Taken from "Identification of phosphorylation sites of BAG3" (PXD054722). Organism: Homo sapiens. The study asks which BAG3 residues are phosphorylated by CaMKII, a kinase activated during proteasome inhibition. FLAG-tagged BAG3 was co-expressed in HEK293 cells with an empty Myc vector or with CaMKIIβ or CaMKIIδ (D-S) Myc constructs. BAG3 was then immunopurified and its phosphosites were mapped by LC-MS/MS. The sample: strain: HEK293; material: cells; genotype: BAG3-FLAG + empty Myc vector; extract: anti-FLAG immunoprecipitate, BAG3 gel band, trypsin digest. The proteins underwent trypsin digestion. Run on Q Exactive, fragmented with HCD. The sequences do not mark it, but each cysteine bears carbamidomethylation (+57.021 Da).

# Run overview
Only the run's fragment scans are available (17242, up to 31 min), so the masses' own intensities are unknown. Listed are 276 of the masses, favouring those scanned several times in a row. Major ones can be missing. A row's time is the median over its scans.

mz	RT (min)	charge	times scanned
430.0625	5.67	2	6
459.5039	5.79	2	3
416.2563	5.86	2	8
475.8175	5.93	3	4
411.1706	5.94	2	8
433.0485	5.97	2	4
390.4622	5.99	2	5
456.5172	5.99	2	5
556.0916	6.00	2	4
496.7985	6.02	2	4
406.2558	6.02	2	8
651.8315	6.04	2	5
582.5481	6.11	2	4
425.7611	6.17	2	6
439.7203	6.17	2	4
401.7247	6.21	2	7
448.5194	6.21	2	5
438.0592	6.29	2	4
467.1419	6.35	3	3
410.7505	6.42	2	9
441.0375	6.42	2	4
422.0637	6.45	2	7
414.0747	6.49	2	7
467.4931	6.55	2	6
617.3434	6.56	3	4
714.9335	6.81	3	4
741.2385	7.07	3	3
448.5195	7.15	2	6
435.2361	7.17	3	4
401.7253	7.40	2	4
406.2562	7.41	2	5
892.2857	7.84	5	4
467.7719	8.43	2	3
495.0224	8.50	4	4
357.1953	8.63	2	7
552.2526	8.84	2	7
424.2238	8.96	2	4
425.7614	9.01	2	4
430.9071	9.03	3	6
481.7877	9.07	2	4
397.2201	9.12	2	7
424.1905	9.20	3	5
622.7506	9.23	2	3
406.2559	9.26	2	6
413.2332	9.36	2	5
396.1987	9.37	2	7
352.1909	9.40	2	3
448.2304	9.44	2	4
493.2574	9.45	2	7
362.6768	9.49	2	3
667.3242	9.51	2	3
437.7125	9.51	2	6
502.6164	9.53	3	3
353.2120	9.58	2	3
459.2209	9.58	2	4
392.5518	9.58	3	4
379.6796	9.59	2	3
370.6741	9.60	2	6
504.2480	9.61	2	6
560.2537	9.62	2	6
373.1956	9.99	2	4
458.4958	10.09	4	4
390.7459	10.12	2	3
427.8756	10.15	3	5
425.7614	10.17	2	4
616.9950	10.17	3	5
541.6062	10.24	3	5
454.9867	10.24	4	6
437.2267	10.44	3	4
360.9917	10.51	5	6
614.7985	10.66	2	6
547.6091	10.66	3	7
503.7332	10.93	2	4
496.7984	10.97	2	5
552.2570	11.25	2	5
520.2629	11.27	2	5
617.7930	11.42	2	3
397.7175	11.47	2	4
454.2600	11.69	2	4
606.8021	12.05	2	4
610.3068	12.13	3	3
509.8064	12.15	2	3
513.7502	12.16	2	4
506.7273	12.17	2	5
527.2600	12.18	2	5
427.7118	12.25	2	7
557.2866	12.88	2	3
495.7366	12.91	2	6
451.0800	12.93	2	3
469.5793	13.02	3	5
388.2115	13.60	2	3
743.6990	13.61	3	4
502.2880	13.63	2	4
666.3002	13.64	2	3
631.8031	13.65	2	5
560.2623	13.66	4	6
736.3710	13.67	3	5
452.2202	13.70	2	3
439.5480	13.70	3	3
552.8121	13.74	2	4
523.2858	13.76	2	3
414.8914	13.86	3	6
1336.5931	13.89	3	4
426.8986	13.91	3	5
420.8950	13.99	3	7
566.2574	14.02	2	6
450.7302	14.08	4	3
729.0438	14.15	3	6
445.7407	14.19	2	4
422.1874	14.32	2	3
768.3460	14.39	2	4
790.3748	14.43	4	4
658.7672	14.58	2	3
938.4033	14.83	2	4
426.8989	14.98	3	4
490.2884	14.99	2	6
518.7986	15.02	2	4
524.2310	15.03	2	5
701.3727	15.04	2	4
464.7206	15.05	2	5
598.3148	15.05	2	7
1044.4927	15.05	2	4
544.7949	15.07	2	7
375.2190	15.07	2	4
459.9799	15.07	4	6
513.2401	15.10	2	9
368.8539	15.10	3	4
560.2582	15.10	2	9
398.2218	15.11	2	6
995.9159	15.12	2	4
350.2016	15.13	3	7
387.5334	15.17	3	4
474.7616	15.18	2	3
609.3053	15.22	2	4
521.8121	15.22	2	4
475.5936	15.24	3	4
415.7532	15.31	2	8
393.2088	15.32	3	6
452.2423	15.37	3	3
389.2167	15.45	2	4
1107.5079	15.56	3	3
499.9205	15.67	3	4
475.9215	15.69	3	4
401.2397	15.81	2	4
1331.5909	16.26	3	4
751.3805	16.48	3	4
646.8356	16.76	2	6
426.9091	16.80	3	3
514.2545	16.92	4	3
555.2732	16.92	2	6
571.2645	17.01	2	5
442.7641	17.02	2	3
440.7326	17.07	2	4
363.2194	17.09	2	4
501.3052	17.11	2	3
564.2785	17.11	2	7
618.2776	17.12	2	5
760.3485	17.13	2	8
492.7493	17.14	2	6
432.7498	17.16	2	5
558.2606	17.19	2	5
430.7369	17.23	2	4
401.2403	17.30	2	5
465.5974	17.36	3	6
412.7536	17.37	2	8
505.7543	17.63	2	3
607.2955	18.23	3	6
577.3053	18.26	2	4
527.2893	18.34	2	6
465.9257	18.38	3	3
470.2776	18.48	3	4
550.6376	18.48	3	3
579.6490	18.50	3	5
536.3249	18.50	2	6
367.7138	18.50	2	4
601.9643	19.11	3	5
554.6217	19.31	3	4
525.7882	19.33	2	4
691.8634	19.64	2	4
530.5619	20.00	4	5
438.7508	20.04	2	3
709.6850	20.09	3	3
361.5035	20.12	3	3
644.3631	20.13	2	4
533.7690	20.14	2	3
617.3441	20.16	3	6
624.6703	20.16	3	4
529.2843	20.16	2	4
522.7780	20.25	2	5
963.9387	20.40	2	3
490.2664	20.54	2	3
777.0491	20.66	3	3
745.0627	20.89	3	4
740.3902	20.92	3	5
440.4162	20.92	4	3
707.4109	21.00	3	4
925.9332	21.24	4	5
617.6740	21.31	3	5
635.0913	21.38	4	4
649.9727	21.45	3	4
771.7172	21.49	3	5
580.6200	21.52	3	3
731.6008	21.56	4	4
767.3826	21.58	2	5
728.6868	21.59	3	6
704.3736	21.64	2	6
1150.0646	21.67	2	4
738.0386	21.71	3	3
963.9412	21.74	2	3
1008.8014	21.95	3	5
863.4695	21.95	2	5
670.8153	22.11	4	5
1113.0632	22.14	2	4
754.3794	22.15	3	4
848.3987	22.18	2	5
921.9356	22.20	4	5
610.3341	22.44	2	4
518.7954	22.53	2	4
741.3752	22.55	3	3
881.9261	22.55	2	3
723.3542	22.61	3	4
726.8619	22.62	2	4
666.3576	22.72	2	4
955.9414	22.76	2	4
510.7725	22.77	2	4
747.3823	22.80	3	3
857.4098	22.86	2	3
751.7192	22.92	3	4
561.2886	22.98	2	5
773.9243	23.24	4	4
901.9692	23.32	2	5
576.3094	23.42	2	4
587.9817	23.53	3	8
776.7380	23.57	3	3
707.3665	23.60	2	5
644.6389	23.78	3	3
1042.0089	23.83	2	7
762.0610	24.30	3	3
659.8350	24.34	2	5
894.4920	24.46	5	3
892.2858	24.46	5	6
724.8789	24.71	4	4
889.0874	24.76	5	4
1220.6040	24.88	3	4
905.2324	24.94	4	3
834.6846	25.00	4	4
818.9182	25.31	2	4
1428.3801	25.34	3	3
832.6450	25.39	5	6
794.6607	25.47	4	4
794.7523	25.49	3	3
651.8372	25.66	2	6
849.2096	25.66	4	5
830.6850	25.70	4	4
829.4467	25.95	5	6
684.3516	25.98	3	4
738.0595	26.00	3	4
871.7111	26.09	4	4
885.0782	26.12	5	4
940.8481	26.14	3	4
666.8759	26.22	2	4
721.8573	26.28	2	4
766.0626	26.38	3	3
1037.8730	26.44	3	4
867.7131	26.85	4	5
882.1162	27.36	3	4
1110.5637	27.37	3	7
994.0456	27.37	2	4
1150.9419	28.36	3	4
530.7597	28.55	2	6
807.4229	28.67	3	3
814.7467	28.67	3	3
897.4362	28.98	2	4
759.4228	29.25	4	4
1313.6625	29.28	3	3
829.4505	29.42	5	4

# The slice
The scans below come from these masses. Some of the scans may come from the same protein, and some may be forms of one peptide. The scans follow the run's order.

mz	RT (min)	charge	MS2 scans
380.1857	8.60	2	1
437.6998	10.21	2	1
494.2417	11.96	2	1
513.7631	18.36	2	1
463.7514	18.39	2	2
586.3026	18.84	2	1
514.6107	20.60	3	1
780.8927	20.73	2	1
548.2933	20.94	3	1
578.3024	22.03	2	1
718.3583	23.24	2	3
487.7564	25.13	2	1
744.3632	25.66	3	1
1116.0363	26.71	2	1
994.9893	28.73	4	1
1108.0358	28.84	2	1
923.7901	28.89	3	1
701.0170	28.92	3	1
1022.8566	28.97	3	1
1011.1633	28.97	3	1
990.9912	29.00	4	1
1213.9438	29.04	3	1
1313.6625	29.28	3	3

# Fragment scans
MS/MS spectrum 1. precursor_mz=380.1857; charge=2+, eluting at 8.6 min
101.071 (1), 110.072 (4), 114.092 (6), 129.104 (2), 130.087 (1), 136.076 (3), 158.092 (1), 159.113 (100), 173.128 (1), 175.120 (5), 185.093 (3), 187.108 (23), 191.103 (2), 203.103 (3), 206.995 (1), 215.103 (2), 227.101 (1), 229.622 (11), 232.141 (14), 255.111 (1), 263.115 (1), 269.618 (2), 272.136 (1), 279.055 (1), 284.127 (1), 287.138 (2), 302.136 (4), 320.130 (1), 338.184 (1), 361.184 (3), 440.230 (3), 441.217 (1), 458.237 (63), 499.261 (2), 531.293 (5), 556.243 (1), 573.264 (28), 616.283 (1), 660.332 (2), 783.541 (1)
Identified fragments: 175.120 y_1 +R; 232.141 y_2 +G; 361.184 y_3 +E; 458.237 y_4 +P; 229.622 y_4^2; 573.264 y_5 +D; 287.138 y_5^2; 187.108 b_2 +SV; 302.136 b_3 +D; 158.092 y_1-NH3; 440.230 y_4-H2O; 556.243 y_5-NH3; 284.127 b_3-H2O; 159.113 a_2; 215.103 int. VD
Ranking: {"SVDPEGR": 0.98}

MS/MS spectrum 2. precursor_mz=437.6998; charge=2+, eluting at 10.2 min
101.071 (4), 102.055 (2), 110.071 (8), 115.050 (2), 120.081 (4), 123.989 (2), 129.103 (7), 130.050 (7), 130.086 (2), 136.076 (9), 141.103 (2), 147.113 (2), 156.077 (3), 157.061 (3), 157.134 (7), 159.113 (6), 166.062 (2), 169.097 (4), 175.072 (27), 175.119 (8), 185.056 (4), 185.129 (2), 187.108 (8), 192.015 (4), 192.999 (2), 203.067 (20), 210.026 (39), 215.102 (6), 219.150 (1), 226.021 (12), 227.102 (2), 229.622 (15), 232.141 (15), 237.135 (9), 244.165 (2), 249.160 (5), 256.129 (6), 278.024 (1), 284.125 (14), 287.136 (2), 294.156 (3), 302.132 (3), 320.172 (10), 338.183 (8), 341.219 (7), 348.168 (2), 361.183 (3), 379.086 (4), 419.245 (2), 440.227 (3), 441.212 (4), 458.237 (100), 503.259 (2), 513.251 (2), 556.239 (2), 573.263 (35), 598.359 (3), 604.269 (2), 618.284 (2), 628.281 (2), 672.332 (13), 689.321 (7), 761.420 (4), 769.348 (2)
Relative to scan 1, this peptide measures about 115.03 Da heavier. Recurring here: scan 1's y_1, y_2, y_3, y_4, y_4^2, y_5 and y_5^2. Shifted by that mass: scan 1's b_2 to 302.132 (b_3 here).
Identified fragments: 175.119 y_1 +R; 232.141 y_2 +G; 361.183 y_3 +E; 458.237 y_4 +P; 229.622 y_4^2; 573.263 y_5 +D; 287.136 y_5^2; 672.332 y_6 +V; 203.067 b_2 +DS; 302.132 b_3 +V; 440.227 y_4-H2O; 441.212 y_4-NH3; 556.239 y_5-NH3; 185.056 b_2-H2O; 284.125 b_3-H2O; 175.072 a_2; 159.113 int. SV-CO; 169.097 int. SV-H2O; 187.108 int. SV; 215.102 int. VD; 227.102 int. PE; 102.055 E immonium
Ranking: {"DSVDPEGR": 0.99}

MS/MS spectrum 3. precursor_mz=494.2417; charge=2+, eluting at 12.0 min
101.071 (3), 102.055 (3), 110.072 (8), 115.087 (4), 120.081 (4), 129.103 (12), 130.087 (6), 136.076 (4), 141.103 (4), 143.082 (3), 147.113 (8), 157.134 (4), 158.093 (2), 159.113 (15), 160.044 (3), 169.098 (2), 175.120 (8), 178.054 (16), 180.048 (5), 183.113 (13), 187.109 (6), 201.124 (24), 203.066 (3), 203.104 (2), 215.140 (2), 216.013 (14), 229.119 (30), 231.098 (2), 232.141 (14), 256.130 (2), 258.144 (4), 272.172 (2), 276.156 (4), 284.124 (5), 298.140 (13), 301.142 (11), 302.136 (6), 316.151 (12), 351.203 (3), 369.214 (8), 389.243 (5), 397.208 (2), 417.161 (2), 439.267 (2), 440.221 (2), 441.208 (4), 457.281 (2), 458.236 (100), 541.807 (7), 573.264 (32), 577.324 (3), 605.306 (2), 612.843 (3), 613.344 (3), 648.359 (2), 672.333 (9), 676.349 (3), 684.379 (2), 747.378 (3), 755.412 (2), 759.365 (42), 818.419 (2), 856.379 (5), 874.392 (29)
Relative to scan 2, this peptide measures about 113.08 Da heavier. Shared peaks include scan 2's y_1, y_2, y_4, y_5 and y_6. Moved by the same mass: that scan's b_2 to 316.151 (b_3 here).
Identified fragments: 175.120 y_1 +R; 232.141 y_2 +G; 458.236 y_4 +PE; 573.264 y_5 +D; 672.333 y_6 +V; 759.365 y_7 +S; 874.392 y_8 +D; 229.119 b_2 +LD; 316.151 b_3 +S; 158.093 y_1-NH3; 441.208 y_4-NH3; 856.379 y_8-H2O; 298.140 b_3-H2O; 397.208 b_4-H2O; 201.124 a_2; 159.113 int. SV-CO; 169.098 int. SV-H2O; 187.109 int. SV; 203.066 int. DS; 284.124 int. PEG; 302.136 int. DSV; 417.161 int. DSVD; 102.055 E immonium
Ranking: {"LDSVDPEGR": 0.99}

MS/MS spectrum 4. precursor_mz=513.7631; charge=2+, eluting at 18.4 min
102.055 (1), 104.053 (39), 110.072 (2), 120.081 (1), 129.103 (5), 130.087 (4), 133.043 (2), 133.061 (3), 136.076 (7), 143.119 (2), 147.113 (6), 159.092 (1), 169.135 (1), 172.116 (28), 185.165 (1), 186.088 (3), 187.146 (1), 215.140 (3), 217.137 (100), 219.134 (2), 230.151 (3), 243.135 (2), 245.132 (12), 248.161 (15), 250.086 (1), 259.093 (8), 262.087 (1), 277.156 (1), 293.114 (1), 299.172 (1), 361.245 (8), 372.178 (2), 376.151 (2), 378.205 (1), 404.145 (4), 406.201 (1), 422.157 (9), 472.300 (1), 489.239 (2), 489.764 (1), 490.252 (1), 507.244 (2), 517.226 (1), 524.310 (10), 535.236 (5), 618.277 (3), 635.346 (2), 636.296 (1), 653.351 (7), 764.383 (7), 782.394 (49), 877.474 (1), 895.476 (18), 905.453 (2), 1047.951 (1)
Identified fragments: 147.113 y_1 +K; 248.161 y_2 +T; 361.245 y_3 +L; 524.310 y_4 +Y; 653.351 y_5 +E; 782.394 y_6 +E; 895.476 y_7 +I; 245.132 b_2 +MI; 129.103 y_1-H2O; 130.087 y_1-NH3; 230.151 y_2-H2O; 635.346 y_5-H2O; 764.383 y_6-H2O; 877.474 y_7-H2O; 217.137 a_2; 187.146 int. LT-CO; 215.140 int. LT; 243.135 int. IE; 259.093 int. EE; 277.156 int. YL; 293.114 int. EY; 372.178 int. IEE; 378.205 int. YLT; 404.145 int. EEY-H2O; 406.201 int. EYL; 422.157 int. EEY; 507.244 int. EYLT; 102.055 E immonium; 104.053 M immonium; 136.076 Y immonium
Ranking: {"MIEEYLTK": 0.99}

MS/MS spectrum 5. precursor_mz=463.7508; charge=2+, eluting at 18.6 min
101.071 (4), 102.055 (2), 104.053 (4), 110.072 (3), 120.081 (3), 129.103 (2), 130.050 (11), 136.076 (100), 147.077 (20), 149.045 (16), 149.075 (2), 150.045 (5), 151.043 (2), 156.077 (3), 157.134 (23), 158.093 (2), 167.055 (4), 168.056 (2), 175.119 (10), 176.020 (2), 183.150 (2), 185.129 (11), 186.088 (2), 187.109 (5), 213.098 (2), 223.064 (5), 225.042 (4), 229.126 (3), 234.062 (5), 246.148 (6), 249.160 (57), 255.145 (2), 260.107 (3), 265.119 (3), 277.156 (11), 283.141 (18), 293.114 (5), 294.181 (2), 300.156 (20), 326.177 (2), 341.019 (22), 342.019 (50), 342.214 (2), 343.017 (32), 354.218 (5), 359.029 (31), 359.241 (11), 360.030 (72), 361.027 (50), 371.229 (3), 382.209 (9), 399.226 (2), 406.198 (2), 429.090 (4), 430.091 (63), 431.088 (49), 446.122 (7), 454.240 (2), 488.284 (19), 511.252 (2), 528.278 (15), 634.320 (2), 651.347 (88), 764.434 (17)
Identified fragments: 147.077 y_1 +Q; 246.148 y_2 +V; 528.278 y_5 +PGQ; 185.129 b_2 +AI; 300.156 b_3 +D; 399.226 b_4 +V; 130.050 y_1-NH3; 511.252 y_5-NH3; 157.134 a_2; 371.229 a_4; 101.071 Q immonium
Ranking: {"AIDVPGQVQ": 0.65, "none of these": 0.35}

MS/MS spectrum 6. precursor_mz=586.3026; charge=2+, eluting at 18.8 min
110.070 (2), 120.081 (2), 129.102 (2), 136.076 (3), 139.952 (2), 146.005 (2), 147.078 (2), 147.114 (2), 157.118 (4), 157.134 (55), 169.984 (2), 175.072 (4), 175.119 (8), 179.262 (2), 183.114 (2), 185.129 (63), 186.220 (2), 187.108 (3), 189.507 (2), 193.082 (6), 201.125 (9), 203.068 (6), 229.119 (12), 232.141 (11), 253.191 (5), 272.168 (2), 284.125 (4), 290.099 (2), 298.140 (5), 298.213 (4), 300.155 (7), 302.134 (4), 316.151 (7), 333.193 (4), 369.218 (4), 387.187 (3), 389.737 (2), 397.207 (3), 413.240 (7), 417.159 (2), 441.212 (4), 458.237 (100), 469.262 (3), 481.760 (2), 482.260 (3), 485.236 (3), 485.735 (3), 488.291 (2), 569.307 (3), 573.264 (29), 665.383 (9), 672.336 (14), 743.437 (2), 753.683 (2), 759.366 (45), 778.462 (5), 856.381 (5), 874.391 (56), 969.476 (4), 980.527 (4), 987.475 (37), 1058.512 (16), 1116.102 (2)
Against scan 3, this peptide measures about 184.12 Da heavier. Recurring here: scan 3's y_1, y_2, y_4, y_5, y_6, y_7 and y_8. Moved by the same mass: scan 3's b_2 to 413.240 (b_4 here).
Identified fragments: 175.119 y_1 +R; 232.141 y_2 +G; 458.237 y_4 +PE; 573.264 y_5 +D; 672.336 y_6 +V; 759.366 y_7 +S; 874.391 y_8 +D; 987.475 y_9 +L; 1058.512 y_10 +A; 185.129 b_2 +LA; 298.213 b_3 +L; 413.240 b_4 +D; 441.212 y_4-NH3; 856.381 y_8-H2O; 485.236 y_9-H2O^2; 482.260 b_5-H2O; 157.134 a_2; 175.072 int. DS-CO; 187.108 int. SV; 201.125 int. LD-CO; 203.068 int. DS; 229.119 int. LD; 284.125 int. PEG; 298.140 int. LDS-H2O; 300.155 int. ALD; 302.134 int. DSV; 316.151 int. LDS; 387.187 int. ALDS; 417.159 int. DSVD; 485.735 y_9-H2O^2 isotope
Ranking: {"LALDSVDPEGR": 0.99}

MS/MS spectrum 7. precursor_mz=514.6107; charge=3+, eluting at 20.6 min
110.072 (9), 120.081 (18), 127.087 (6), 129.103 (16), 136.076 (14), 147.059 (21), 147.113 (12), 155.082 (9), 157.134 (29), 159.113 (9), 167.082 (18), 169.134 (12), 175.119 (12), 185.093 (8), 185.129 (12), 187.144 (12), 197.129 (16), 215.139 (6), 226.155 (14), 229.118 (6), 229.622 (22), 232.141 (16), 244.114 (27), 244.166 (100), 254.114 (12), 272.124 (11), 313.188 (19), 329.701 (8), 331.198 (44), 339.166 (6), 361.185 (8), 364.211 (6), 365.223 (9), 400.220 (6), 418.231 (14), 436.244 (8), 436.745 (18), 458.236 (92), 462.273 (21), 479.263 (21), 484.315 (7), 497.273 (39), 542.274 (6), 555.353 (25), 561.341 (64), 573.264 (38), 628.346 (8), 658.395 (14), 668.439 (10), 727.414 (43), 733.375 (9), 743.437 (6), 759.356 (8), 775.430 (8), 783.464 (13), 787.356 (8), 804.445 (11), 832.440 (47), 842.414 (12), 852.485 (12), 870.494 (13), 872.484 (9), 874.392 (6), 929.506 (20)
Compared with scan 6, this peptide measures about 370.22 Da heavier. The peaks in common include scan 6's y_1, y_2, y_4, y_5 and y_8. Shifted by that mass: scan 6's b_2 to 555.353 (b_5 here), b_3 to 668.439 (b_6 here), b_4 to 783.464 (b_7 here).
Identified fragments: 175.119 y_1 +R; 232.141 y_2 +G; 361.185 y_3 +E; 458.236 y_4 +P; 229.622 y_4^2; 573.264 y_5 +D; 874.392 y_8 +DSV; 484.315 b_4; 555.353 b_5 +A; 668.439 b_6 +L; 783.464 b_7 +D; 870.494 b_8 +S; 852.485 b_8-H2O
Ranking: {"KELLALDSVDPEGR": 0.99}

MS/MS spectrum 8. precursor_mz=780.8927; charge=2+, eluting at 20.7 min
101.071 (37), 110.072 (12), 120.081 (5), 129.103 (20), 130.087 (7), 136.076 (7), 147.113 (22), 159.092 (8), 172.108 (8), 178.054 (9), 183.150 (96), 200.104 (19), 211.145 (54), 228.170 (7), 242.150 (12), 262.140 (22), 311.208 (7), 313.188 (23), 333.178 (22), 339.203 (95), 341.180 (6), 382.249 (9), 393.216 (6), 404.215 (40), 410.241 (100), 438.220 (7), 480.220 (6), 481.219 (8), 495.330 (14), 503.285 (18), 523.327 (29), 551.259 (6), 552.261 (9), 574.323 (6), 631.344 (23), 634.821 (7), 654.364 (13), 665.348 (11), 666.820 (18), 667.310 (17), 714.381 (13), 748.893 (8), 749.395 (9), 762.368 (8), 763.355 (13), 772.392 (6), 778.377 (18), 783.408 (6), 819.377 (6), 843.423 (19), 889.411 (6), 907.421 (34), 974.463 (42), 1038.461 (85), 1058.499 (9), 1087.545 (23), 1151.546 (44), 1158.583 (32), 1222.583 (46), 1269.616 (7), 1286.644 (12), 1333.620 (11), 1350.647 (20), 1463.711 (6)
Identified fragments: 147.113 y_1 +K; 262.140 y_2 +D; 333.178 y_3 +A; 404.215 y_4 +A; 503.285 y_5 +V; 574.323 y_6 +A; 631.344 y_7 +G; 778.377 y_8 +M[Oxidation]; 907.421 y_9 +E; 1038.461 y_10 +M; 1151.546 y_11 +I; 1222.583 y_12 +A; 1350.647 y_13 +Q; 211.145 b_2 +PL; 339.203 b_3 +Q; 410.241 b_4 +A; 523.327 b_5 +I; 654.364 b_6 +M; 783.408 b_7 +E; 1058.499 b_10 +M[Oxidation]GA; 129.103 y_1-H2O; 130.087 y_1-NH3; 714.381 y_8-CH4SO; 843.423 y_9-CH4SO; 889.411 y_9-H2O; 974.463 y_10-CH4SO; 1087.545 y_11-CH4SO; 1158.583 y_12-CH4SO; 1286.644 y_13-CH4SO; 1333.620 y_13-NH3; 666.820 y_13-H2O^2; 667.310 y_13-NH3^2; 393.216 b_4-NH3; 183.150 a_2; 311.208 a_3; 382.249 a_4; 495.330 a_5; 748.893 p-CH4SO^2; 172.108 int. QA-CO; 200.104 int. QA; 242.150 int. LQ; 313.188 int. LQA; 101.071 Q immonium; 749.395 p-CH4SO^2 isotope
Ranking: {"PLQAIMEM[Oxidation]GAVAADK": 0.99}

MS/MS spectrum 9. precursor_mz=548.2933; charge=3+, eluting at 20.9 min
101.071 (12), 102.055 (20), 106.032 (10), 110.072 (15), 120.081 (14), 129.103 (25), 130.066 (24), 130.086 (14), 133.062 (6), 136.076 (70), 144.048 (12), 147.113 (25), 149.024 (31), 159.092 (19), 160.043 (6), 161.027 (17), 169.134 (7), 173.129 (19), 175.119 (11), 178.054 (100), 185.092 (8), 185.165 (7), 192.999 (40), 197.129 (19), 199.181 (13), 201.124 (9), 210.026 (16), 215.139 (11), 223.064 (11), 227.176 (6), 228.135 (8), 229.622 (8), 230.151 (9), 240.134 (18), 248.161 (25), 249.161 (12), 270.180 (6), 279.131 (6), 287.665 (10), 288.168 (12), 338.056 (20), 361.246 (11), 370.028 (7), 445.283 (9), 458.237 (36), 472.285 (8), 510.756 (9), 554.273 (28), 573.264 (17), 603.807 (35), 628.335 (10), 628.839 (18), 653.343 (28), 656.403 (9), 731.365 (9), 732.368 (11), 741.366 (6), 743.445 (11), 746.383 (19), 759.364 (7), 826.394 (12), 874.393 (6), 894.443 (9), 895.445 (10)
Against scan 7, this peptide measures about 101.05 Da heavier. Shared peaks include scan 7's y_1, y_4, y_4^2, y_5 and y_8. Moved by the same mass: that scan's b_5 to 656.403 (b_6 here).
Identified fragments: 175.119 y_1 +R; 458.237 y_4 +PEG; 229.622 y_4^2; 573.264 y_5 +D; 759.364 y_7 +SV; 874.393 y_8 +D; 230.151 b_2 +TK; 656.403 b_6; 102.055 E immonium
Ranking: {"TKELLALDSVDPEGR": 0.90}

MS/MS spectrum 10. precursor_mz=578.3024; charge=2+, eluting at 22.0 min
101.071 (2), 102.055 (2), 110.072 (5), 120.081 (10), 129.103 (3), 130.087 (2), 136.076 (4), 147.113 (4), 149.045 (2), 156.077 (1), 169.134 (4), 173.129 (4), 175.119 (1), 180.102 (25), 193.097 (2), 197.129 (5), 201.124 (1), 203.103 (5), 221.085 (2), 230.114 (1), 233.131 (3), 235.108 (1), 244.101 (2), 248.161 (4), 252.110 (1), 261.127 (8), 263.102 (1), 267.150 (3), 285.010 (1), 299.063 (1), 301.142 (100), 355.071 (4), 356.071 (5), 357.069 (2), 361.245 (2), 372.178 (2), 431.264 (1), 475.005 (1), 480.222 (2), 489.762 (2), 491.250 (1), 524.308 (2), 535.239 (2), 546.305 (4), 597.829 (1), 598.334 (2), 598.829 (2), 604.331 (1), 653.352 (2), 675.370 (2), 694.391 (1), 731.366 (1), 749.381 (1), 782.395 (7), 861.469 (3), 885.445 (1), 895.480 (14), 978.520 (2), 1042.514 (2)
Compared with scan 4, this peptide measures about 129.08 Da heavier. Recurring here: scan 4's y_1, y_2, y_3, y_4, y_5, y_6 and y_7.
Identified fragments: 147.113 y_1 +K; 248.161 y_2 +T; 361.245 y_3 +L; 524.308 y_4 +Y; 653.352 y_5 +E; 782.395 y_6 +E; 895.480 y_7 +I; 1042.514 y_8 +M[Oxidation]; 261.127 b_2 +LM[Oxidation]; 129.103 y_1-H2O; 130.087 y_1-NH3; 978.520 y_8-CH4SO; 197.129 b_2-CH4SO; 731.366 b_6-CH4SO; 233.131 a_2; 546.305 p-CH4SO^2; 102.055 E immonium; 136.076 Y immonium
Ranking: {"LM[Oxidation]IEEYLTK": 0.99}

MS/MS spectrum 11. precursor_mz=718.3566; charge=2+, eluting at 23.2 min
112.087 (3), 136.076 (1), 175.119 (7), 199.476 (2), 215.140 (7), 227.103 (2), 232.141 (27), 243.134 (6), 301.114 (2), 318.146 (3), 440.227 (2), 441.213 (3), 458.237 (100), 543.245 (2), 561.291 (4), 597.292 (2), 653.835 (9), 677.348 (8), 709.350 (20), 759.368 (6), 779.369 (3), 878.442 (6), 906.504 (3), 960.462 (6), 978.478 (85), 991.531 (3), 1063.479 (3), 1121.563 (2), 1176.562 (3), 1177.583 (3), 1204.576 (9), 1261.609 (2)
Relative to scan 7, this peptide measures about 106.11 Da lighter. The peaks in common include that scan's y_1, y_2 and y_4. Shifted by that mass: scan 7's b_7 to 677.348 (b_6 here).
Identified fragments: 175.119 y_1 +R; 232.141 y_2 +G; 458.237 y_4 +PE; 759.368 y_7 +SVD; 597.292 y_11^2; 653.835 y_12^2 +L; 243.134 b_2 +EL; 677.348 b_6; 978.478 b_9 +SVD; 1204.576 b_11 +PE; 440.227 y_4-H2O; 441.213 y_4-NH3; 1063.479 y_10-NH3; 1176.562 y_11-NH3; 960.462 b_9-H2O; 215.140 a_2; 709.350 p-H2O^2; 227.103 int. PE; 112.087 R-NH3 immonium
Ranking: {"ELLALDSVDPEGR + a sodium ion in place of a proton (+21.982 Da) (site open)": 0.90}

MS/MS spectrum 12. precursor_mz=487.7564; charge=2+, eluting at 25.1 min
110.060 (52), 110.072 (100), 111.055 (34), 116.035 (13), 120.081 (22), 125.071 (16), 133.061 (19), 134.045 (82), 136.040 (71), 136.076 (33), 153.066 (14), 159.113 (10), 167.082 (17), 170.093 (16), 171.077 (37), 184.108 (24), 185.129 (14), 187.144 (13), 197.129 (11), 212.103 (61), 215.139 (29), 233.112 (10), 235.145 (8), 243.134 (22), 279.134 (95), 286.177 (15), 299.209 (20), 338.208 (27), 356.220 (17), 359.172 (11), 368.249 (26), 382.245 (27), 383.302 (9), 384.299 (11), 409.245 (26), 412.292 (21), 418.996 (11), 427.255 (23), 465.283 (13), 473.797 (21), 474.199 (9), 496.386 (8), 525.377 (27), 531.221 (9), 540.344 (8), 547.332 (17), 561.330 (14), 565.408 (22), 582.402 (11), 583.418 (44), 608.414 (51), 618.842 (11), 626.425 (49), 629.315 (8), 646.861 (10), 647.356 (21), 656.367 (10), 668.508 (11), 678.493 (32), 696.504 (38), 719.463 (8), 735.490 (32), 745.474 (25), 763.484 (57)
Identified fragments: 134.045 y_1 +D; 233.112 y_2 +V; 243.134 b_2 +EL; 356.220 b_3 +L; 427.255 b_4 +A; 540.344 b_5 +L; 116.035 y_1-H2O; 338.208 b_3-H2O; 409.245 b_4-H2O; 215.139 a_2
Ranking: {"ELLALDSVD": 0.99}

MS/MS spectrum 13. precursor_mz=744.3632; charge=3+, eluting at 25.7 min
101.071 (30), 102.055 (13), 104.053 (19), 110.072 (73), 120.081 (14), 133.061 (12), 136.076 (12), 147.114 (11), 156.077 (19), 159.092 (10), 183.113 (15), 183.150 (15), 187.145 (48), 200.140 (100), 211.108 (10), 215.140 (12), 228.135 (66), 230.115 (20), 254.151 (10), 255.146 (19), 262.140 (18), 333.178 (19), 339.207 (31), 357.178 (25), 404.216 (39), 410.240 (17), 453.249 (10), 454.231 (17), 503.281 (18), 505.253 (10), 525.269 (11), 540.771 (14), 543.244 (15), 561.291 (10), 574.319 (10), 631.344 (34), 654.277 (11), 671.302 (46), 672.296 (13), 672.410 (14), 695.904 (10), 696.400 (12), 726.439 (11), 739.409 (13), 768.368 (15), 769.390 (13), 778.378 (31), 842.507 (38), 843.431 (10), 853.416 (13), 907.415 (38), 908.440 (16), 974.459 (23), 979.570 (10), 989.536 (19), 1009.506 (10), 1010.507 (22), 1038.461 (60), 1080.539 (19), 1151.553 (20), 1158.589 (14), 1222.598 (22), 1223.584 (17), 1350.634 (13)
Relative to scan 8, the neutral mass is about 670.30 Da heavier. Recurring here: scan 8's y_6, y_7, y_8, y_9, y_10, y_11, y_12 and y_13. Shifted by that mass: that scan's b_3 to 1009.506 (b_9 here), b_4 to 1080.539 (b_10 here).
Identified fragments: 147.114 y_1 +K; 262.140 y_2 +D; 333.178 y_3 +A; 404.216 y_4 +A; 503.281 y_5 +V; 574.319 y_6 +A; 631.344 y_7 +G; 778.378 y_8 +M[Oxidation]; 907.415 y_9 +E; 1038.461 y_10 +M; 1151.553 y_11 +I; 1222.598 y_12 +A; 1350.634 y_13 +Q; 228.135 b_2 +NL; 357.178 b_3 +E; 543.244 b_5 +AD; 671.302 b_6 +Q; 1009.506 b_9 +PLQ; 1080.539 b_10 +A; 974.459 y_10-CH4SO; 1158.589 y_12-CH4SO; 211.108 b_2-NH3; 654.277 b_6-NH3; 200.140 a_2; 410.240 int. PLQA; 454.231 int. DQPL; 101.071 Q immonium; 102.055 E immonium; 104.053 M immonium
Ranking: {"NLEADQPLQAIMEM[Oxidation]GAVAADK": 0.99}

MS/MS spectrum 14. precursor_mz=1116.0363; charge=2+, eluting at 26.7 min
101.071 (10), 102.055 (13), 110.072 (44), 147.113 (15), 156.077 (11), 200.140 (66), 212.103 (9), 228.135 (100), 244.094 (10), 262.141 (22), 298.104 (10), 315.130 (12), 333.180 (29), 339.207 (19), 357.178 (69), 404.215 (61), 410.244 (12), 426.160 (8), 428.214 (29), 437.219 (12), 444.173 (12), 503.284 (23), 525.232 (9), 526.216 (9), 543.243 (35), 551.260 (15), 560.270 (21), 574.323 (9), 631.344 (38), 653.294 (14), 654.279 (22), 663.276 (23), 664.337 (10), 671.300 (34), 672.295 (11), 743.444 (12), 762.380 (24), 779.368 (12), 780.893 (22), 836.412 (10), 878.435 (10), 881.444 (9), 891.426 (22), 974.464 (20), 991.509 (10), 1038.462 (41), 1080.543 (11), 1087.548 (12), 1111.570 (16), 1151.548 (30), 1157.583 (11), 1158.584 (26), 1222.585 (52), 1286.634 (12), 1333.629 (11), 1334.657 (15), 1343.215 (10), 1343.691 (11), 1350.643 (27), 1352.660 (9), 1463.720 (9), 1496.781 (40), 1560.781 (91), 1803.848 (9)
The same neutral mass as scan 13, in a different charge state. A modification may sit on another residue here, which would move the fragments between the two sites. The peaks in common include that scan's y_4, y_5, y_6, y_7, y_10, y_11, y_12 and y_13.
Identified fragments: 147.113 y_1 +K; 262.141 y_2 +D; 333.180 y_3 +A; 404.215 y_4 +A; 503.284 y_5 +V; 574.323 y_6 +A; 631.344 y_7 +G; 762.380 y_8 +M; 891.426 y_9 +E; 1038.462 y_10 +M[Oxidation]; 1151.548 y_11 +I; 1222.585 y_12 +A; 1350.643 y_13 +Q; 1463.720 y_14 +L; 1560.781 y_15 +P; 780.893 y_15^2; 228.135 b_2 +NL; 357.178 b_3 +E; 428.214 b_4 +A; 543.243 b_5 +D; 671.300 b_6 +Q; 881.444 b_8 +PL; 1080.543 b_10 +QA; 974.464 y_10-CH4SO; 1087.548 y_11-CH4SO; 1158.584 y_12-CH4SO; 1496.781 y_15-CH4SO; 836.412 y_16-NH3^2; 525.232 b_5-H2O; 526.216 b_5-NH3; 653.294 b_6-H2O; 654.279 b_6-NH3; 200.140 a_2; 244.094 int. DQ; 315.130 int. ADQ; 410.244 int. PLQA; 444.173 int. EADQ; 101.071 Q immonium; 102.055 E immonium
Ranking: {"NLEADQPLQAIM[Oxidation]EMGAVAADK": 0.99}

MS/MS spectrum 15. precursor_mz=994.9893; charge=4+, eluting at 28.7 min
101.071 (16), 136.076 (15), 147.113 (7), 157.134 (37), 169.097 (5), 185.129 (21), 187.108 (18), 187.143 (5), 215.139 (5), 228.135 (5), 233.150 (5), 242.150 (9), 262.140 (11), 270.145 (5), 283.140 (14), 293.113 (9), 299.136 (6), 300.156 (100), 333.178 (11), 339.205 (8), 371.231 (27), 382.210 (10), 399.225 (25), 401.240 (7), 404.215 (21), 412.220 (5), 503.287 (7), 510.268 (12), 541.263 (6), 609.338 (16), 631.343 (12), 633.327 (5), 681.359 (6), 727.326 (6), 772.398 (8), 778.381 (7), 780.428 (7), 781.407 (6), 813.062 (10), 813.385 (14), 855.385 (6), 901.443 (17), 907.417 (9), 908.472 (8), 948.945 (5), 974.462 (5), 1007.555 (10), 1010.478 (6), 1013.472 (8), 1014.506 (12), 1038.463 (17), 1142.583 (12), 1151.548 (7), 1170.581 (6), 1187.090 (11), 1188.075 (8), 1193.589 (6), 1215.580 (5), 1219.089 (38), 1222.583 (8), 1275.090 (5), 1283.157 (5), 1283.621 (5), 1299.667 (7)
Against scan 13, this peptide measures about 1745.86 Da heavier. Shared peaks include scan 13's y_4, y_5, y_7, y_8, y_9, y_10, y_11 and y_12.
Identified fragments: 147.113 y_1 +K; 262.140 y_2 +D; 333.178 y_3 +A; 404.215 y_4 +A; 503.287 y_5 +V; 631.343 y_7 +GA; 778.381 y_8 +M[Oxidation]; 907.417 y_9 +E; 1038.463 y_10 +M; 1151.548 y_11 +I; 1222.583 y_12 +A; 948.945 y_18^2; 1013.472 y_19^2 +E; 185.129 b_2 +AI; 300.156 b_3 +D; 399.225 b_4 +V; 681.359 b_7 +PGQ; 780.428 b_8 +V; 1007.555 b_10 +QV; 1299.667 b_12 +YE; 974.462 y_10-CH4SO; 157.134 a_2; 371.231 a_4; 228.135 int. QV; 242.150 int. LQ; 283.140 int. PGQ; 293.113 int. YE; 299.136 int. PSN; 339.205 int. LQP; 382.210 int. VPGQ; 412.220 int. PSNL; 510.268 int. PGQVQ; 541.263 int. PSNLE; 609.338 int. PGQVQV; 101.071 Q immonium; 136.076 Y immonium
Ranking: {"AIDVPGQVQVYELQPSNLEADQPLQAIMEM[Oxidation]GAVAADK with a sodium ion in place of a proton (+21.982 Da); the site is not settled": 0.90}

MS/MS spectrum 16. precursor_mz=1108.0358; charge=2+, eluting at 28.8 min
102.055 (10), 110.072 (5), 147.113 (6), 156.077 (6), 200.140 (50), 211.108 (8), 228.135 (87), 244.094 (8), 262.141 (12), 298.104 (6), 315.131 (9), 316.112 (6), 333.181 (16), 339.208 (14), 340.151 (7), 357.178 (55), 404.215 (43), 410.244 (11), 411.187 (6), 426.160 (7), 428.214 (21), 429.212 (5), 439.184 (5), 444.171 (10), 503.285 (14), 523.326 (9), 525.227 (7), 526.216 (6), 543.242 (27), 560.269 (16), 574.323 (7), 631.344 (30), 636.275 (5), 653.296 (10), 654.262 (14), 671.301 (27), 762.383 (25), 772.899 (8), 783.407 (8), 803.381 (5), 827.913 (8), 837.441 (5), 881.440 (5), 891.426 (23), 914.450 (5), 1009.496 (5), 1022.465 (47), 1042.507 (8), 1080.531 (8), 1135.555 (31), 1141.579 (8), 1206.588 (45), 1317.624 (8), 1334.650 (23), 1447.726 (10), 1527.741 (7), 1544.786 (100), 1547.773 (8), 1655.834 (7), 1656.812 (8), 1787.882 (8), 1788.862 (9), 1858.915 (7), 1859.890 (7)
Compared with scan 14, the neutral mass is about 16.00 Da lighter. Recurring here: that scan's y_2, y_3, y_4, y_5, y_6, y_7, y_8 and y_9. Shifted by that mass: that scan's y_10 to 1022.465, y_11 to 1135.555, y_12 to 1206.588, y_13 to 1334.650, y_14 to 1447.726.
Identified fragments: 147.113 y_1 +K; 262.141 y_2 +D; 333.181 y_3 +A; 404.215 y_4 +A; 503.285 y_5 +V; 574.323 y_6 +A; 631.344 y_7 +G; 762.383 y_8 +M; 891.426 y_9 +E; 1022.465 y_10 +M; 1135.555 y_11 +I; 1206.588 y_12 +A; 1334.650 y_13 +Q; 1447.726 y_14 +L; 1544.786 y_15 +P; 772.899 y_15^2; 1787.882 y_17 +DQ; 1858.915 y_18 +A; 228.135 b_2 +NL; 357.178 b_3 +E; 428.214 b_4 +A; 543.242 b_5 +D; 671.301 b_6 +Q; 881.440 b_8 +PL; 1009.496 b_9 +Q; 1080.531 b_10 +A; 1317.624 y_13-NH3; 1655.834 y_16-NH3; 827.913 y_16-H2O^2; 1042.507 y_20-NH3^2; 211.108 b_2-NH3; 340.151 b_3-NH3; 411.187 b_4-NH3; 525.227 b_5-H2O; 526.216 b_5-NH3; 653.296 b_6-H2O; 200.140 a_2; 244.094 int. DQ; 315.131 int. ADQ; 410.244 int. PLQA; 444.171 int. EADQ; 523.326 int. PLQAI; 102.055 E immonium
Ranking: {"NLEADQPLQAIMEMGAVAADK": 0.90}

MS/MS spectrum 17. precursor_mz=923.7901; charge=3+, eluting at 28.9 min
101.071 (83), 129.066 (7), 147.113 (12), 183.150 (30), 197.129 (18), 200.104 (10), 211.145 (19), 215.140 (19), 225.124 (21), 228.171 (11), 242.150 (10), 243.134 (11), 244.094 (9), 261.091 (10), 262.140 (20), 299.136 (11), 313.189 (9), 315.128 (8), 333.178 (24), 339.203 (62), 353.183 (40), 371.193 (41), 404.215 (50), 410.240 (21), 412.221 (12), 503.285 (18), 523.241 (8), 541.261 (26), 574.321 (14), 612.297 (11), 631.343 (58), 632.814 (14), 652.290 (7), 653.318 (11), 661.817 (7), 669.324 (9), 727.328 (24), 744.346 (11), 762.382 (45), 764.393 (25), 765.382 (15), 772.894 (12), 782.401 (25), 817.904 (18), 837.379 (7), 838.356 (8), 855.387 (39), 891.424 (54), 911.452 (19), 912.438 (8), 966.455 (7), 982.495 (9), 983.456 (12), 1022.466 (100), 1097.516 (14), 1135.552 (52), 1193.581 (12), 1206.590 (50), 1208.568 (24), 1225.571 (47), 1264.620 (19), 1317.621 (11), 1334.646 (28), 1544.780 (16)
Relative to scan 16, this peptide measures about 554.29 Da heavier. Recurring here: that scan's y_8, y_9, y_10, y_11, y_12, y_13, y_15 and y_15^2. Shifted by that mass: that scan's b_3 to 911.452 (b_8 here), b_4 to 982.495 (b_9 here), b_5 to 1097.516 (b_10 here), b_6 to 1225.571 (b_11 here).
Identified fragments: 147.113 y_1 +K; 262.140 y_2 +D; 333.178 y_3 +A; 404.215 y_4 +A; 503.285 y_5 +V; 574.321 y_6 +A; 631.343 y_7 +G; 762.382 y_8 +M; 891.424 y_9 +E; 1022.466 y_10 +M; 1135.552 y_11 +I; 1206.590 y_12 +A; 1334.646 y_13 +Q; 1544.780 y_15 +PL; 772.894 y_15^2; 243.134 b_2 +EL; 371.193 b_3 +Q; 669.324 b_6 +PSN; 782.401 b_7 +L; 911.452 b_8 +E; 982.495 b_9 +A; 1097.516 b_10 +D; 1225.571 b_11 +Q; 1317.621 y_13-NH3; 225.124 b_2-H2O; 353.183 b_3-H2O; 652.290 b_6-NH3; 764.393 b_7-H2O; 765.382 b_7-NH3; 215.140 a_2; 129.066 int. GA; 183.150 int. PL-CO; 200.104 int. QA; 211.145 int. PL; 242.150 int. LQ; 244.094 int. DQ; 261.091 int. ME; 299.136 int. PSN; 313.189 int. LQA; 315.128 int. ADQ; 339.203 int. LQP; 410.240 int. PLQA; 412.221 int. PSNL; 541.261 int. PSNLE; 612.297 int. PSNLEA; 101.071 Q immonium
Ranking: {"ELQPSNLEADQPLQAIMEMGAVAADK": 0.99}

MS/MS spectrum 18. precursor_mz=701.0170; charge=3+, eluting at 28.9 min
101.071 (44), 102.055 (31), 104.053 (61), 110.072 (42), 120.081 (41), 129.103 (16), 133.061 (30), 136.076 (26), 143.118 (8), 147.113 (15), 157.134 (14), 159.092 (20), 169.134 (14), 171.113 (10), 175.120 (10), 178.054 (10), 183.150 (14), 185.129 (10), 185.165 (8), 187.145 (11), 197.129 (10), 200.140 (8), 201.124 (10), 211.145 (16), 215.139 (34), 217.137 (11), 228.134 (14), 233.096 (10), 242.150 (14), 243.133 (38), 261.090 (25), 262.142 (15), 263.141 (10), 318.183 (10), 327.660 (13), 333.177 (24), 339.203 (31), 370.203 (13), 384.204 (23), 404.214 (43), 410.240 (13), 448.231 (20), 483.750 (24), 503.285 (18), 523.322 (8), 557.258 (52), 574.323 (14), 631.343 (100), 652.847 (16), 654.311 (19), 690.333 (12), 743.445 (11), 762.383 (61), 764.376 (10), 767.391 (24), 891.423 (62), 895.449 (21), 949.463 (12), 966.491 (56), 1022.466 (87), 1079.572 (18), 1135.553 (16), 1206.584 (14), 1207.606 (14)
Against scan 16, this peptide measures about 114.03 Da lighter. Recurring here: scan 16's y_5, y_6, y_7, y_8, y_9, y_10, y_11 and y_12. Shifted by that mass: that scan's b_9 to 895.449 (b_8 here), b_10 to 966.491 (b_9 here).
Identified fragments: 147.113 y_1 +K; 262.142 y_2 +D; 333.177 y_3 +A; 404.214 y_4 +A; 503.285 y_5 +V; 574.323 y_6 +A; 631.343 y_7 +G; 762.383 y_8 +M; 891.423 y_9 +E; 1022.466 y_10 +M; 1135.553 y_11 +I; 1206.584 y_12 +A; 243.133 b_2 +LE; 557.258 b_5 +ADQ; 654.311 b_6 +P; 767.391 b_7 +L; 895.449 b_8 +Q; 966.491 b_9 +A; 1079.572 b_10 +I; 129.103 y_1-H2O; 764.376 y_15-NH3^2; 949.463 b_9-NH3; 215.139 a_2; 143.118 int. AV-CO; 157.134 int. AI-CO; 171.113 int. AV; 183.150 int. PL-CO; 185.129 int. AI; 211.145 int. PL; 228.134 int. GAV; 233.096 int. ME-CO; 242.150 int. LQ; 261.090 int. ME; 339.203 int. QPL; 410.240 int. PLQA; 523.322 int. PLQAI; 101.071 Q immonium; 102.055 E immonium; 104.053 M immonium
Ranking: {"LEADQPLQAIMEMGAVAADK": 0.99}

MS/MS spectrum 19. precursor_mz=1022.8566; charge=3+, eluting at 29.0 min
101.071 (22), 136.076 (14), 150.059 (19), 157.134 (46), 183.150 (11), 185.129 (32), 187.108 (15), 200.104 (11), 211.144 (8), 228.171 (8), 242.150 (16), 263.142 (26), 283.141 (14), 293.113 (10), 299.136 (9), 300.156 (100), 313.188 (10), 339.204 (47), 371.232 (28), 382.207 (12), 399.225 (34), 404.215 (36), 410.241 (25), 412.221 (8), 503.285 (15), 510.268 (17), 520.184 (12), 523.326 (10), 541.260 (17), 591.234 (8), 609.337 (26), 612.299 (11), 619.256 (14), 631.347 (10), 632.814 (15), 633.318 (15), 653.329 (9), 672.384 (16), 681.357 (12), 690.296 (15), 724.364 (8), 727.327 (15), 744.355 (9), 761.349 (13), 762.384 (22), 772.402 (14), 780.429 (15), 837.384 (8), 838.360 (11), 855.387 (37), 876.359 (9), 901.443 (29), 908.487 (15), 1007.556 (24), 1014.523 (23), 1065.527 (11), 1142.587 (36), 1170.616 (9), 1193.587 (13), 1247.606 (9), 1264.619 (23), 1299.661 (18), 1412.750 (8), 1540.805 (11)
Against scan 15, the neutral mass is about 910.38 Da lighter. The peaks in common include that scan's b_2, b_3, b_4, b_7, b_8, b_10 and b_12.
Identified fragments: 150.059 y_1 +M; 263.142 y_2 +I; 185.129 b_2 +AI; 300.156 b_3 +D; 399.225 b_4 +V; 681.357 b_7 +PGQ; 780.429 b_8 +V; 908.487 b_9 +Q; 1007.556 b_10 +V; 1170.616 b_11 +Y; 1299.661 b_12 +E; 1412.750 b_13 +L; 1540.805 b_14 +Q; 157.134 a_2; 371.232 a_4; 283.141 int. PGQ; 299.136 int. PSN; 313.188 int. LQA; 339.204 int. LQP; 382.207 int. VPGQ; 410.241 int. PLQA; 412.221 int. PSNL; 510.268 int. PGQVQ; 523.326 int. PLQAI; 541.260 int. PSNLE; 609.337 int. PGQVQV; 612.299 int. PSNLEA; 101.071 Q immonium; 136.076 Y immonium
Ranking: {"AIDVPGQVQVYELQPSNLEADQPLQAIM": 0.99}

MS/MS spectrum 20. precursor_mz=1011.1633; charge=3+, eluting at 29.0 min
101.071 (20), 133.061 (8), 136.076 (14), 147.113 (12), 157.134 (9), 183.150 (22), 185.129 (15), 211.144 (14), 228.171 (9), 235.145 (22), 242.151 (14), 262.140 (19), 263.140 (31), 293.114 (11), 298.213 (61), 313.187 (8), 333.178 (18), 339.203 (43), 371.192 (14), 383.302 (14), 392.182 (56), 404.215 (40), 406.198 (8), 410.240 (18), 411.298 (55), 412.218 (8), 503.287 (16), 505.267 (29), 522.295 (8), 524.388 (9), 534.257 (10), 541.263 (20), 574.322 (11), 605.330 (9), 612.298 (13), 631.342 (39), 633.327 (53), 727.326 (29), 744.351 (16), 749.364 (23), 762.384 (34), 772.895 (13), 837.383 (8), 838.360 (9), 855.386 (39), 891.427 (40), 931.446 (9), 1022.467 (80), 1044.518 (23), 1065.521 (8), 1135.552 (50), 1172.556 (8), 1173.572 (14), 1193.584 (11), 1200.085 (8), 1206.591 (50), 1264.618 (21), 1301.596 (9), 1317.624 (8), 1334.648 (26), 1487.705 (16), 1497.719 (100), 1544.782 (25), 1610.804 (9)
Against scan 17, the neutral mass is about 262.12 Da heavier. The peaks in common include that scan's y_8, y_9, y_10, y_11, y_12, y_13, y_15 and y_15^2. Shifted by that mass: scan 17's b_2 to 505.267 (b_4 here), b_3 to 633.327 (b_5 here), b_6 to 931.446 (b_8 here), b_8 to 1173.572 (b_10 here), b_11 to 1487.705 (b_13 here).
Identified fragments: 147.113 y_1 +K; 262.140 y_2 +D; 333.178 y_3 +A; 404.215 y_4 +A; 503.287 y_5 +V; 574.322 y_6 +A; 631.342 y_7 +G; 762.384 y_8 +M; 891.427 y_9 +E; 1022.467 y_10 +M; 1135.552 y_11 +I; 1206.591 y_12 +A; 1334.648 y_13 +Q; 1544.782 y_15 +PL; 772.895 y_15^2; 1200.085 y_23^2; 263.140 b_2 +VY; 392.182 b_3 +E; 505.267 b_4 +L; 633.327 b_5 +Q; 931.446 b_8 +PSN; 1173.572 b_10 +LE; 1487.705 b_13 +ADQ; 1317.624 y_13-NH3; 235.145 a_2; 605.330 a_5; 157.134 int. AI-CO; 183.150 int. PL-CO; 185.129 int. AI; 211.144 int. PL; 242.151 int. LQ; 293.114 int. YE; 313.187 int. LQA; 339.203 int. LQP; 371.192 int. ELQ; 406.198 int. YEL; 410.240 int. PLQA; 412.218 int. PSNL; 534.257 int. YELQ; 541.263 int. PSNLE; 612.298 int. PSNLEA; 101.071 Q immonium; 136.076 Y immonium
Ranking: {"VYELQPSNLEADQPLQAIMEMGAVAADK": 0.99}

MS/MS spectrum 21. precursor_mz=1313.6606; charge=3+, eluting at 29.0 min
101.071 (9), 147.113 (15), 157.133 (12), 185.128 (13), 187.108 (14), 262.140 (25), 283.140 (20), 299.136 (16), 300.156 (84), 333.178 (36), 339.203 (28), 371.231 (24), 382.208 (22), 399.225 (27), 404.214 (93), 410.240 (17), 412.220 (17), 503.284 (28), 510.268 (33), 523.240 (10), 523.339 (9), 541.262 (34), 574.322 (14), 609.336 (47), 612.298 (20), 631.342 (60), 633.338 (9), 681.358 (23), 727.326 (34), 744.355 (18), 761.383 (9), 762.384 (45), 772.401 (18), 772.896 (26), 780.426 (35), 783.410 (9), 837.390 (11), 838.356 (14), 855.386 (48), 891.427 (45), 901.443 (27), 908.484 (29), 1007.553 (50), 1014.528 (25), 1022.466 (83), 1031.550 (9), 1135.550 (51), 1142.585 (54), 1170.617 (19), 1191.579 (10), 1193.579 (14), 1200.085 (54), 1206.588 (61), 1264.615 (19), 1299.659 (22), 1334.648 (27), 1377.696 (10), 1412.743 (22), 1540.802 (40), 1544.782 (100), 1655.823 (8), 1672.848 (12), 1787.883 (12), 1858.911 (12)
Compared with scan 19, the neutral mass is about 872.41 Da heavier. Recurring here: that scan's b_7, b_8, b_9, b_10, b_11, b_12, b_13 and b_14. Moved by the same mass: that scan's y_1 to 1022.466 (y_10 here), y_2 to 1135.550 (y_11 here).
Identified fragments: 147.113 y_1 +K; 262.140 y_2 +D; 333.178 y_3 +A; 404.214 y_4 +A; 503.284 y_5 +V; 574.322 y_6 +A; 631.342 y_7 +G; 762.384 y_8 +M; 891.427 y_9 +E; 1022.466 y_10 +M; 1135.550 y_11 +I; 1206.588 y_12 +A; 1334.648 y_13 +Q; 1544.782 y_15 +PL; 772.896 y_15^2; 1672.848 y_16 +Q; 1787.883 y_17 +D; 1858.911 y_18 +A; 1200.085 y_23^2; 185.128 b_2 +AI; 300.156 b_3 +D; 399.225 b_4 +V; 681.358 b_7 +PGQ; 780.426 b_8 +V; 908.484 b_9 +Q; 1007.553 b_10 +V; 1170.617 b_11 +Y; 1299.659 b_12 +E; 1412.743 b_13 +L; 1540.802 b_14 +Q; 1655.823 y_16-NH3; 1191.579 y_23-NH3^2; 157.133 a_2; 371.231 a_4; 283.140 int. PGQ; 299.136 int. PSN; 339.203 int. LQP; 382.208 int. VPGQ; 410.240 int. PLQA; 412.220 int. PSNL; 510.268 int. PGQVQ; 541.262 int. PSNLE; 609.336 int. PGQVQV; 612.298 int. PSNLEA; 101.071 Q immonium
Ranking: {"AIDVPGQVQVYELQPSNLEADQPLQAIMEMGAVAADK": 0.99}

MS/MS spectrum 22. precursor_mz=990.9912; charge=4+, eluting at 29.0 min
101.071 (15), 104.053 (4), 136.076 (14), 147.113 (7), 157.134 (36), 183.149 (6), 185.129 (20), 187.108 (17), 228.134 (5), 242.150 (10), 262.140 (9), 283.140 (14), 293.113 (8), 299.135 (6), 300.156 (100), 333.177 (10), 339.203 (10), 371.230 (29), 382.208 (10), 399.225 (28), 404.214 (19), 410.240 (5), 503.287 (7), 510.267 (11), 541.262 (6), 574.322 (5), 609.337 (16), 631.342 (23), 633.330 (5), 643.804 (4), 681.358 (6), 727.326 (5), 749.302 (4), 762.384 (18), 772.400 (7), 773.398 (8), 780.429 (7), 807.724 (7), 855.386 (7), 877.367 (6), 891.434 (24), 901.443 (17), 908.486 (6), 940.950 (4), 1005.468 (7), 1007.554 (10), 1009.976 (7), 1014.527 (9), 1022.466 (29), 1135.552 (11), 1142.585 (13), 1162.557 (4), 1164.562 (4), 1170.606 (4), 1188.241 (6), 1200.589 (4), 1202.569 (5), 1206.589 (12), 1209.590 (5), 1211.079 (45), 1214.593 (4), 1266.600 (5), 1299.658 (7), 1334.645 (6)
Relative to scan 15, the neutral mass is about 15.99 Da lighter. The peaks in common include that scan's b_10, b_12, y_1, y_2, y_3, y_4, y_5 and y_7. Shifted by that mass: that scan's y_8 to 762.384, y_9 to 891.434, y_10 to 1022.466, y_11 to 1135.552, y_12 to 1206.589.
Identified fragments: 147.113 y_1 +K; 262.140 y_2 +D; 333.177 y_3 +A; 404.214 y_4 +A; 503.287 y_5 +V; 574.322 y_6 +A; 631.342 y_7 +G; 762.384 y_8 +M; 891.434 y_9 +E; 1022.466 y_10 +M; 1135.552 y_11 +I; 1206.589 y_12 +A; 1334.645 y_13 +Q; 940.950 y_18^2; 1005.468 y_19^2 +E; 1162.557 y_22^2 +SNL; 1211.079 y_23^2 +P; 185.129 b_2 +AI; 300.156 b_3 +D; 399.225 b_4 +V; 681.358 b_7 +PGQ; 780.429 b_8 +V; 908.486 b_9 +Q; 1007.554 b_10 +V; 1299.658 b_12 +YE; 1202.569 y_23-NH3^2; 1266.600 y_24-NH3^2; 157.134 a_2; 371.230 a_4; 228.134 int. QV; 242.150 int. LQ; 283.140 int. PGQ; 293.113 int. YE; 299.135 int. PSN; 339.203 int. LQP; 382.208 int. VPGQ; 410.240 int. PLQA; 510.267 int. PGQVQ; 541.262 int. PSNLE; 609.337 int. PGQVQV; 101.071 Q immonium; 104.053 M immonium; 136.076 Y immonium
Ranking: {"AIDVPGQVQVYELQPSNLEADQPLQAIMEMGAVAADK plus a sodium ion in place of a proton (+21.982 Da), site not determined": 0.90}

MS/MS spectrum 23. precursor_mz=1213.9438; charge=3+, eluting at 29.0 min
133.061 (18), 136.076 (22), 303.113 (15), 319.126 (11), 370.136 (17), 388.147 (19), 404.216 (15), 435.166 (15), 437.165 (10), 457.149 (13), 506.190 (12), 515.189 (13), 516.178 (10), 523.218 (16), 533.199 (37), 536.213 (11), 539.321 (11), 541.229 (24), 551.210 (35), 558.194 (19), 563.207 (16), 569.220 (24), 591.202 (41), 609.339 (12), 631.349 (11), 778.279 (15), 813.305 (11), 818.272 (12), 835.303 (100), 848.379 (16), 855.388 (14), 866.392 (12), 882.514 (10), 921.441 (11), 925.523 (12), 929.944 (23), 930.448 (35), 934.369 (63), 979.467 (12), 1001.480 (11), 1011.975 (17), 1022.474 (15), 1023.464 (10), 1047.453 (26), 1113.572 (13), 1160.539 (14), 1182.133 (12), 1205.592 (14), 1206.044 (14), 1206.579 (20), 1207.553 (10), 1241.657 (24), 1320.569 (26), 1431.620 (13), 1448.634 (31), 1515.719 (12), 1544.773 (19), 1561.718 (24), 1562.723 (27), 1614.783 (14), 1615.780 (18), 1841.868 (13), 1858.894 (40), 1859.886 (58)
Identified fragments: 404.216 y_4; 631.349 y_7 +GAV; 1022.474 y_10 +MEM; 1206.579 y_12 +AI; 1544.773 y_15 +PLQ; 1858.894 y_18 +ADQ; 929.944 y_18^2; 609.339 b_6; 1113.572 b_10; 1241.657 b_11 +Q; 1841.868 y_18-NH3; 921.441 y_18-NH3^2; 136.076 Y immonium; 930.448 y_18^2 isotope; 1859.886 y_18 isotope
Ranking: {"VPGQVQVYELQPSNLEADQPLQAIMEMGAVAADK": 0.50, "none of these": 0.50}

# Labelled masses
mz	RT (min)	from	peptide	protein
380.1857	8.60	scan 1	SVDPEGR	BAG3
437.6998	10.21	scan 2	DSVDPEGR	BAG3
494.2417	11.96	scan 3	LDSVDPEGR	BAG3
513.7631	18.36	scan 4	MIEEYLTK	BAG3
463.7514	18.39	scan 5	AIDVPGQVQ (uncertain)	BAG3, if the peptide is right
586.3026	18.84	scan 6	LALDSVDPEGR	BAG3
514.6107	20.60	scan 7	KELLALDSVDPEGR	BAG3
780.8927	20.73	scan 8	PLQAIMEM[Oxidation]GAVAADK	BAG3
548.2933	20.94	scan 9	TKELLALDSVDPEGR	BAG3
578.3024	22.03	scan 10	LM[Oxidation]IEEYLTK	BAG3
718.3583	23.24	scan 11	ELLALDSVDPEGR with a sodium ion in place of a proton (+21.982 Da); the site is not settled	BAG3
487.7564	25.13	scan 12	ELLALDSVD	BAG3
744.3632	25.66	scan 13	NLEADQPLQAIMEM[Oxidation]GAVAADK	BAG3
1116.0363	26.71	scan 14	NLEADQPLQAIM[Oxidation]EMGAVAADK	BAG3
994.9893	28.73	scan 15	AIDVPGQVQVYELQPSNLEADQPLQAIMEM[Oxidation]GAVAADK with a sodium ion in place of a proton (+21.982 Da); the site is not settled	BAG3
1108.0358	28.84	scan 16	NLEADQPLQAIMEMGAVAADK	BAG3
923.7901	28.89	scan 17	ELQPSNLEADQPLQAIMEMGAVAADK	BAG3
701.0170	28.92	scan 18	LEADQPLQAIMEMGAVAADK	BAG3
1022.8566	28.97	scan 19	AIDVPGQVQVYELQPSNLEADQPLQAIM	BAG3
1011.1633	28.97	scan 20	VYELQPSNLEADQPLQAIMEMGAVAADK	BAG3
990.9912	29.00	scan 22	AIDVPGQVQVYELQPSNLEADQPLQAIMEMGAVAADK plus a sodium ion in place of a proton (+21.982 Da), site not determined	BAG3
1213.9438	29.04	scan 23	VPGQVQVYELQPSNLEADQPLQAIMEMGAVAADK (only a guess)	BAG3, if the peptide is right
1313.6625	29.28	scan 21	AIDVPGQVQVYELQPSNLEADQPLQAIMEMGAVAADK	BAG3

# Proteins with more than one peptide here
- Scans 1, 2, 3, 4, 6, 7, 8, 9, 10, 11, 12, 13, 14, 15, 16, 17, 18, 19, 20, 21 and 22: 17 peptides of BAG family molecular chaperone regulator 3 (BAG3, O95817). These scans cover residues 452-473 and 498-534 of its 575 residues. Scans 5 and 23 may belong here too.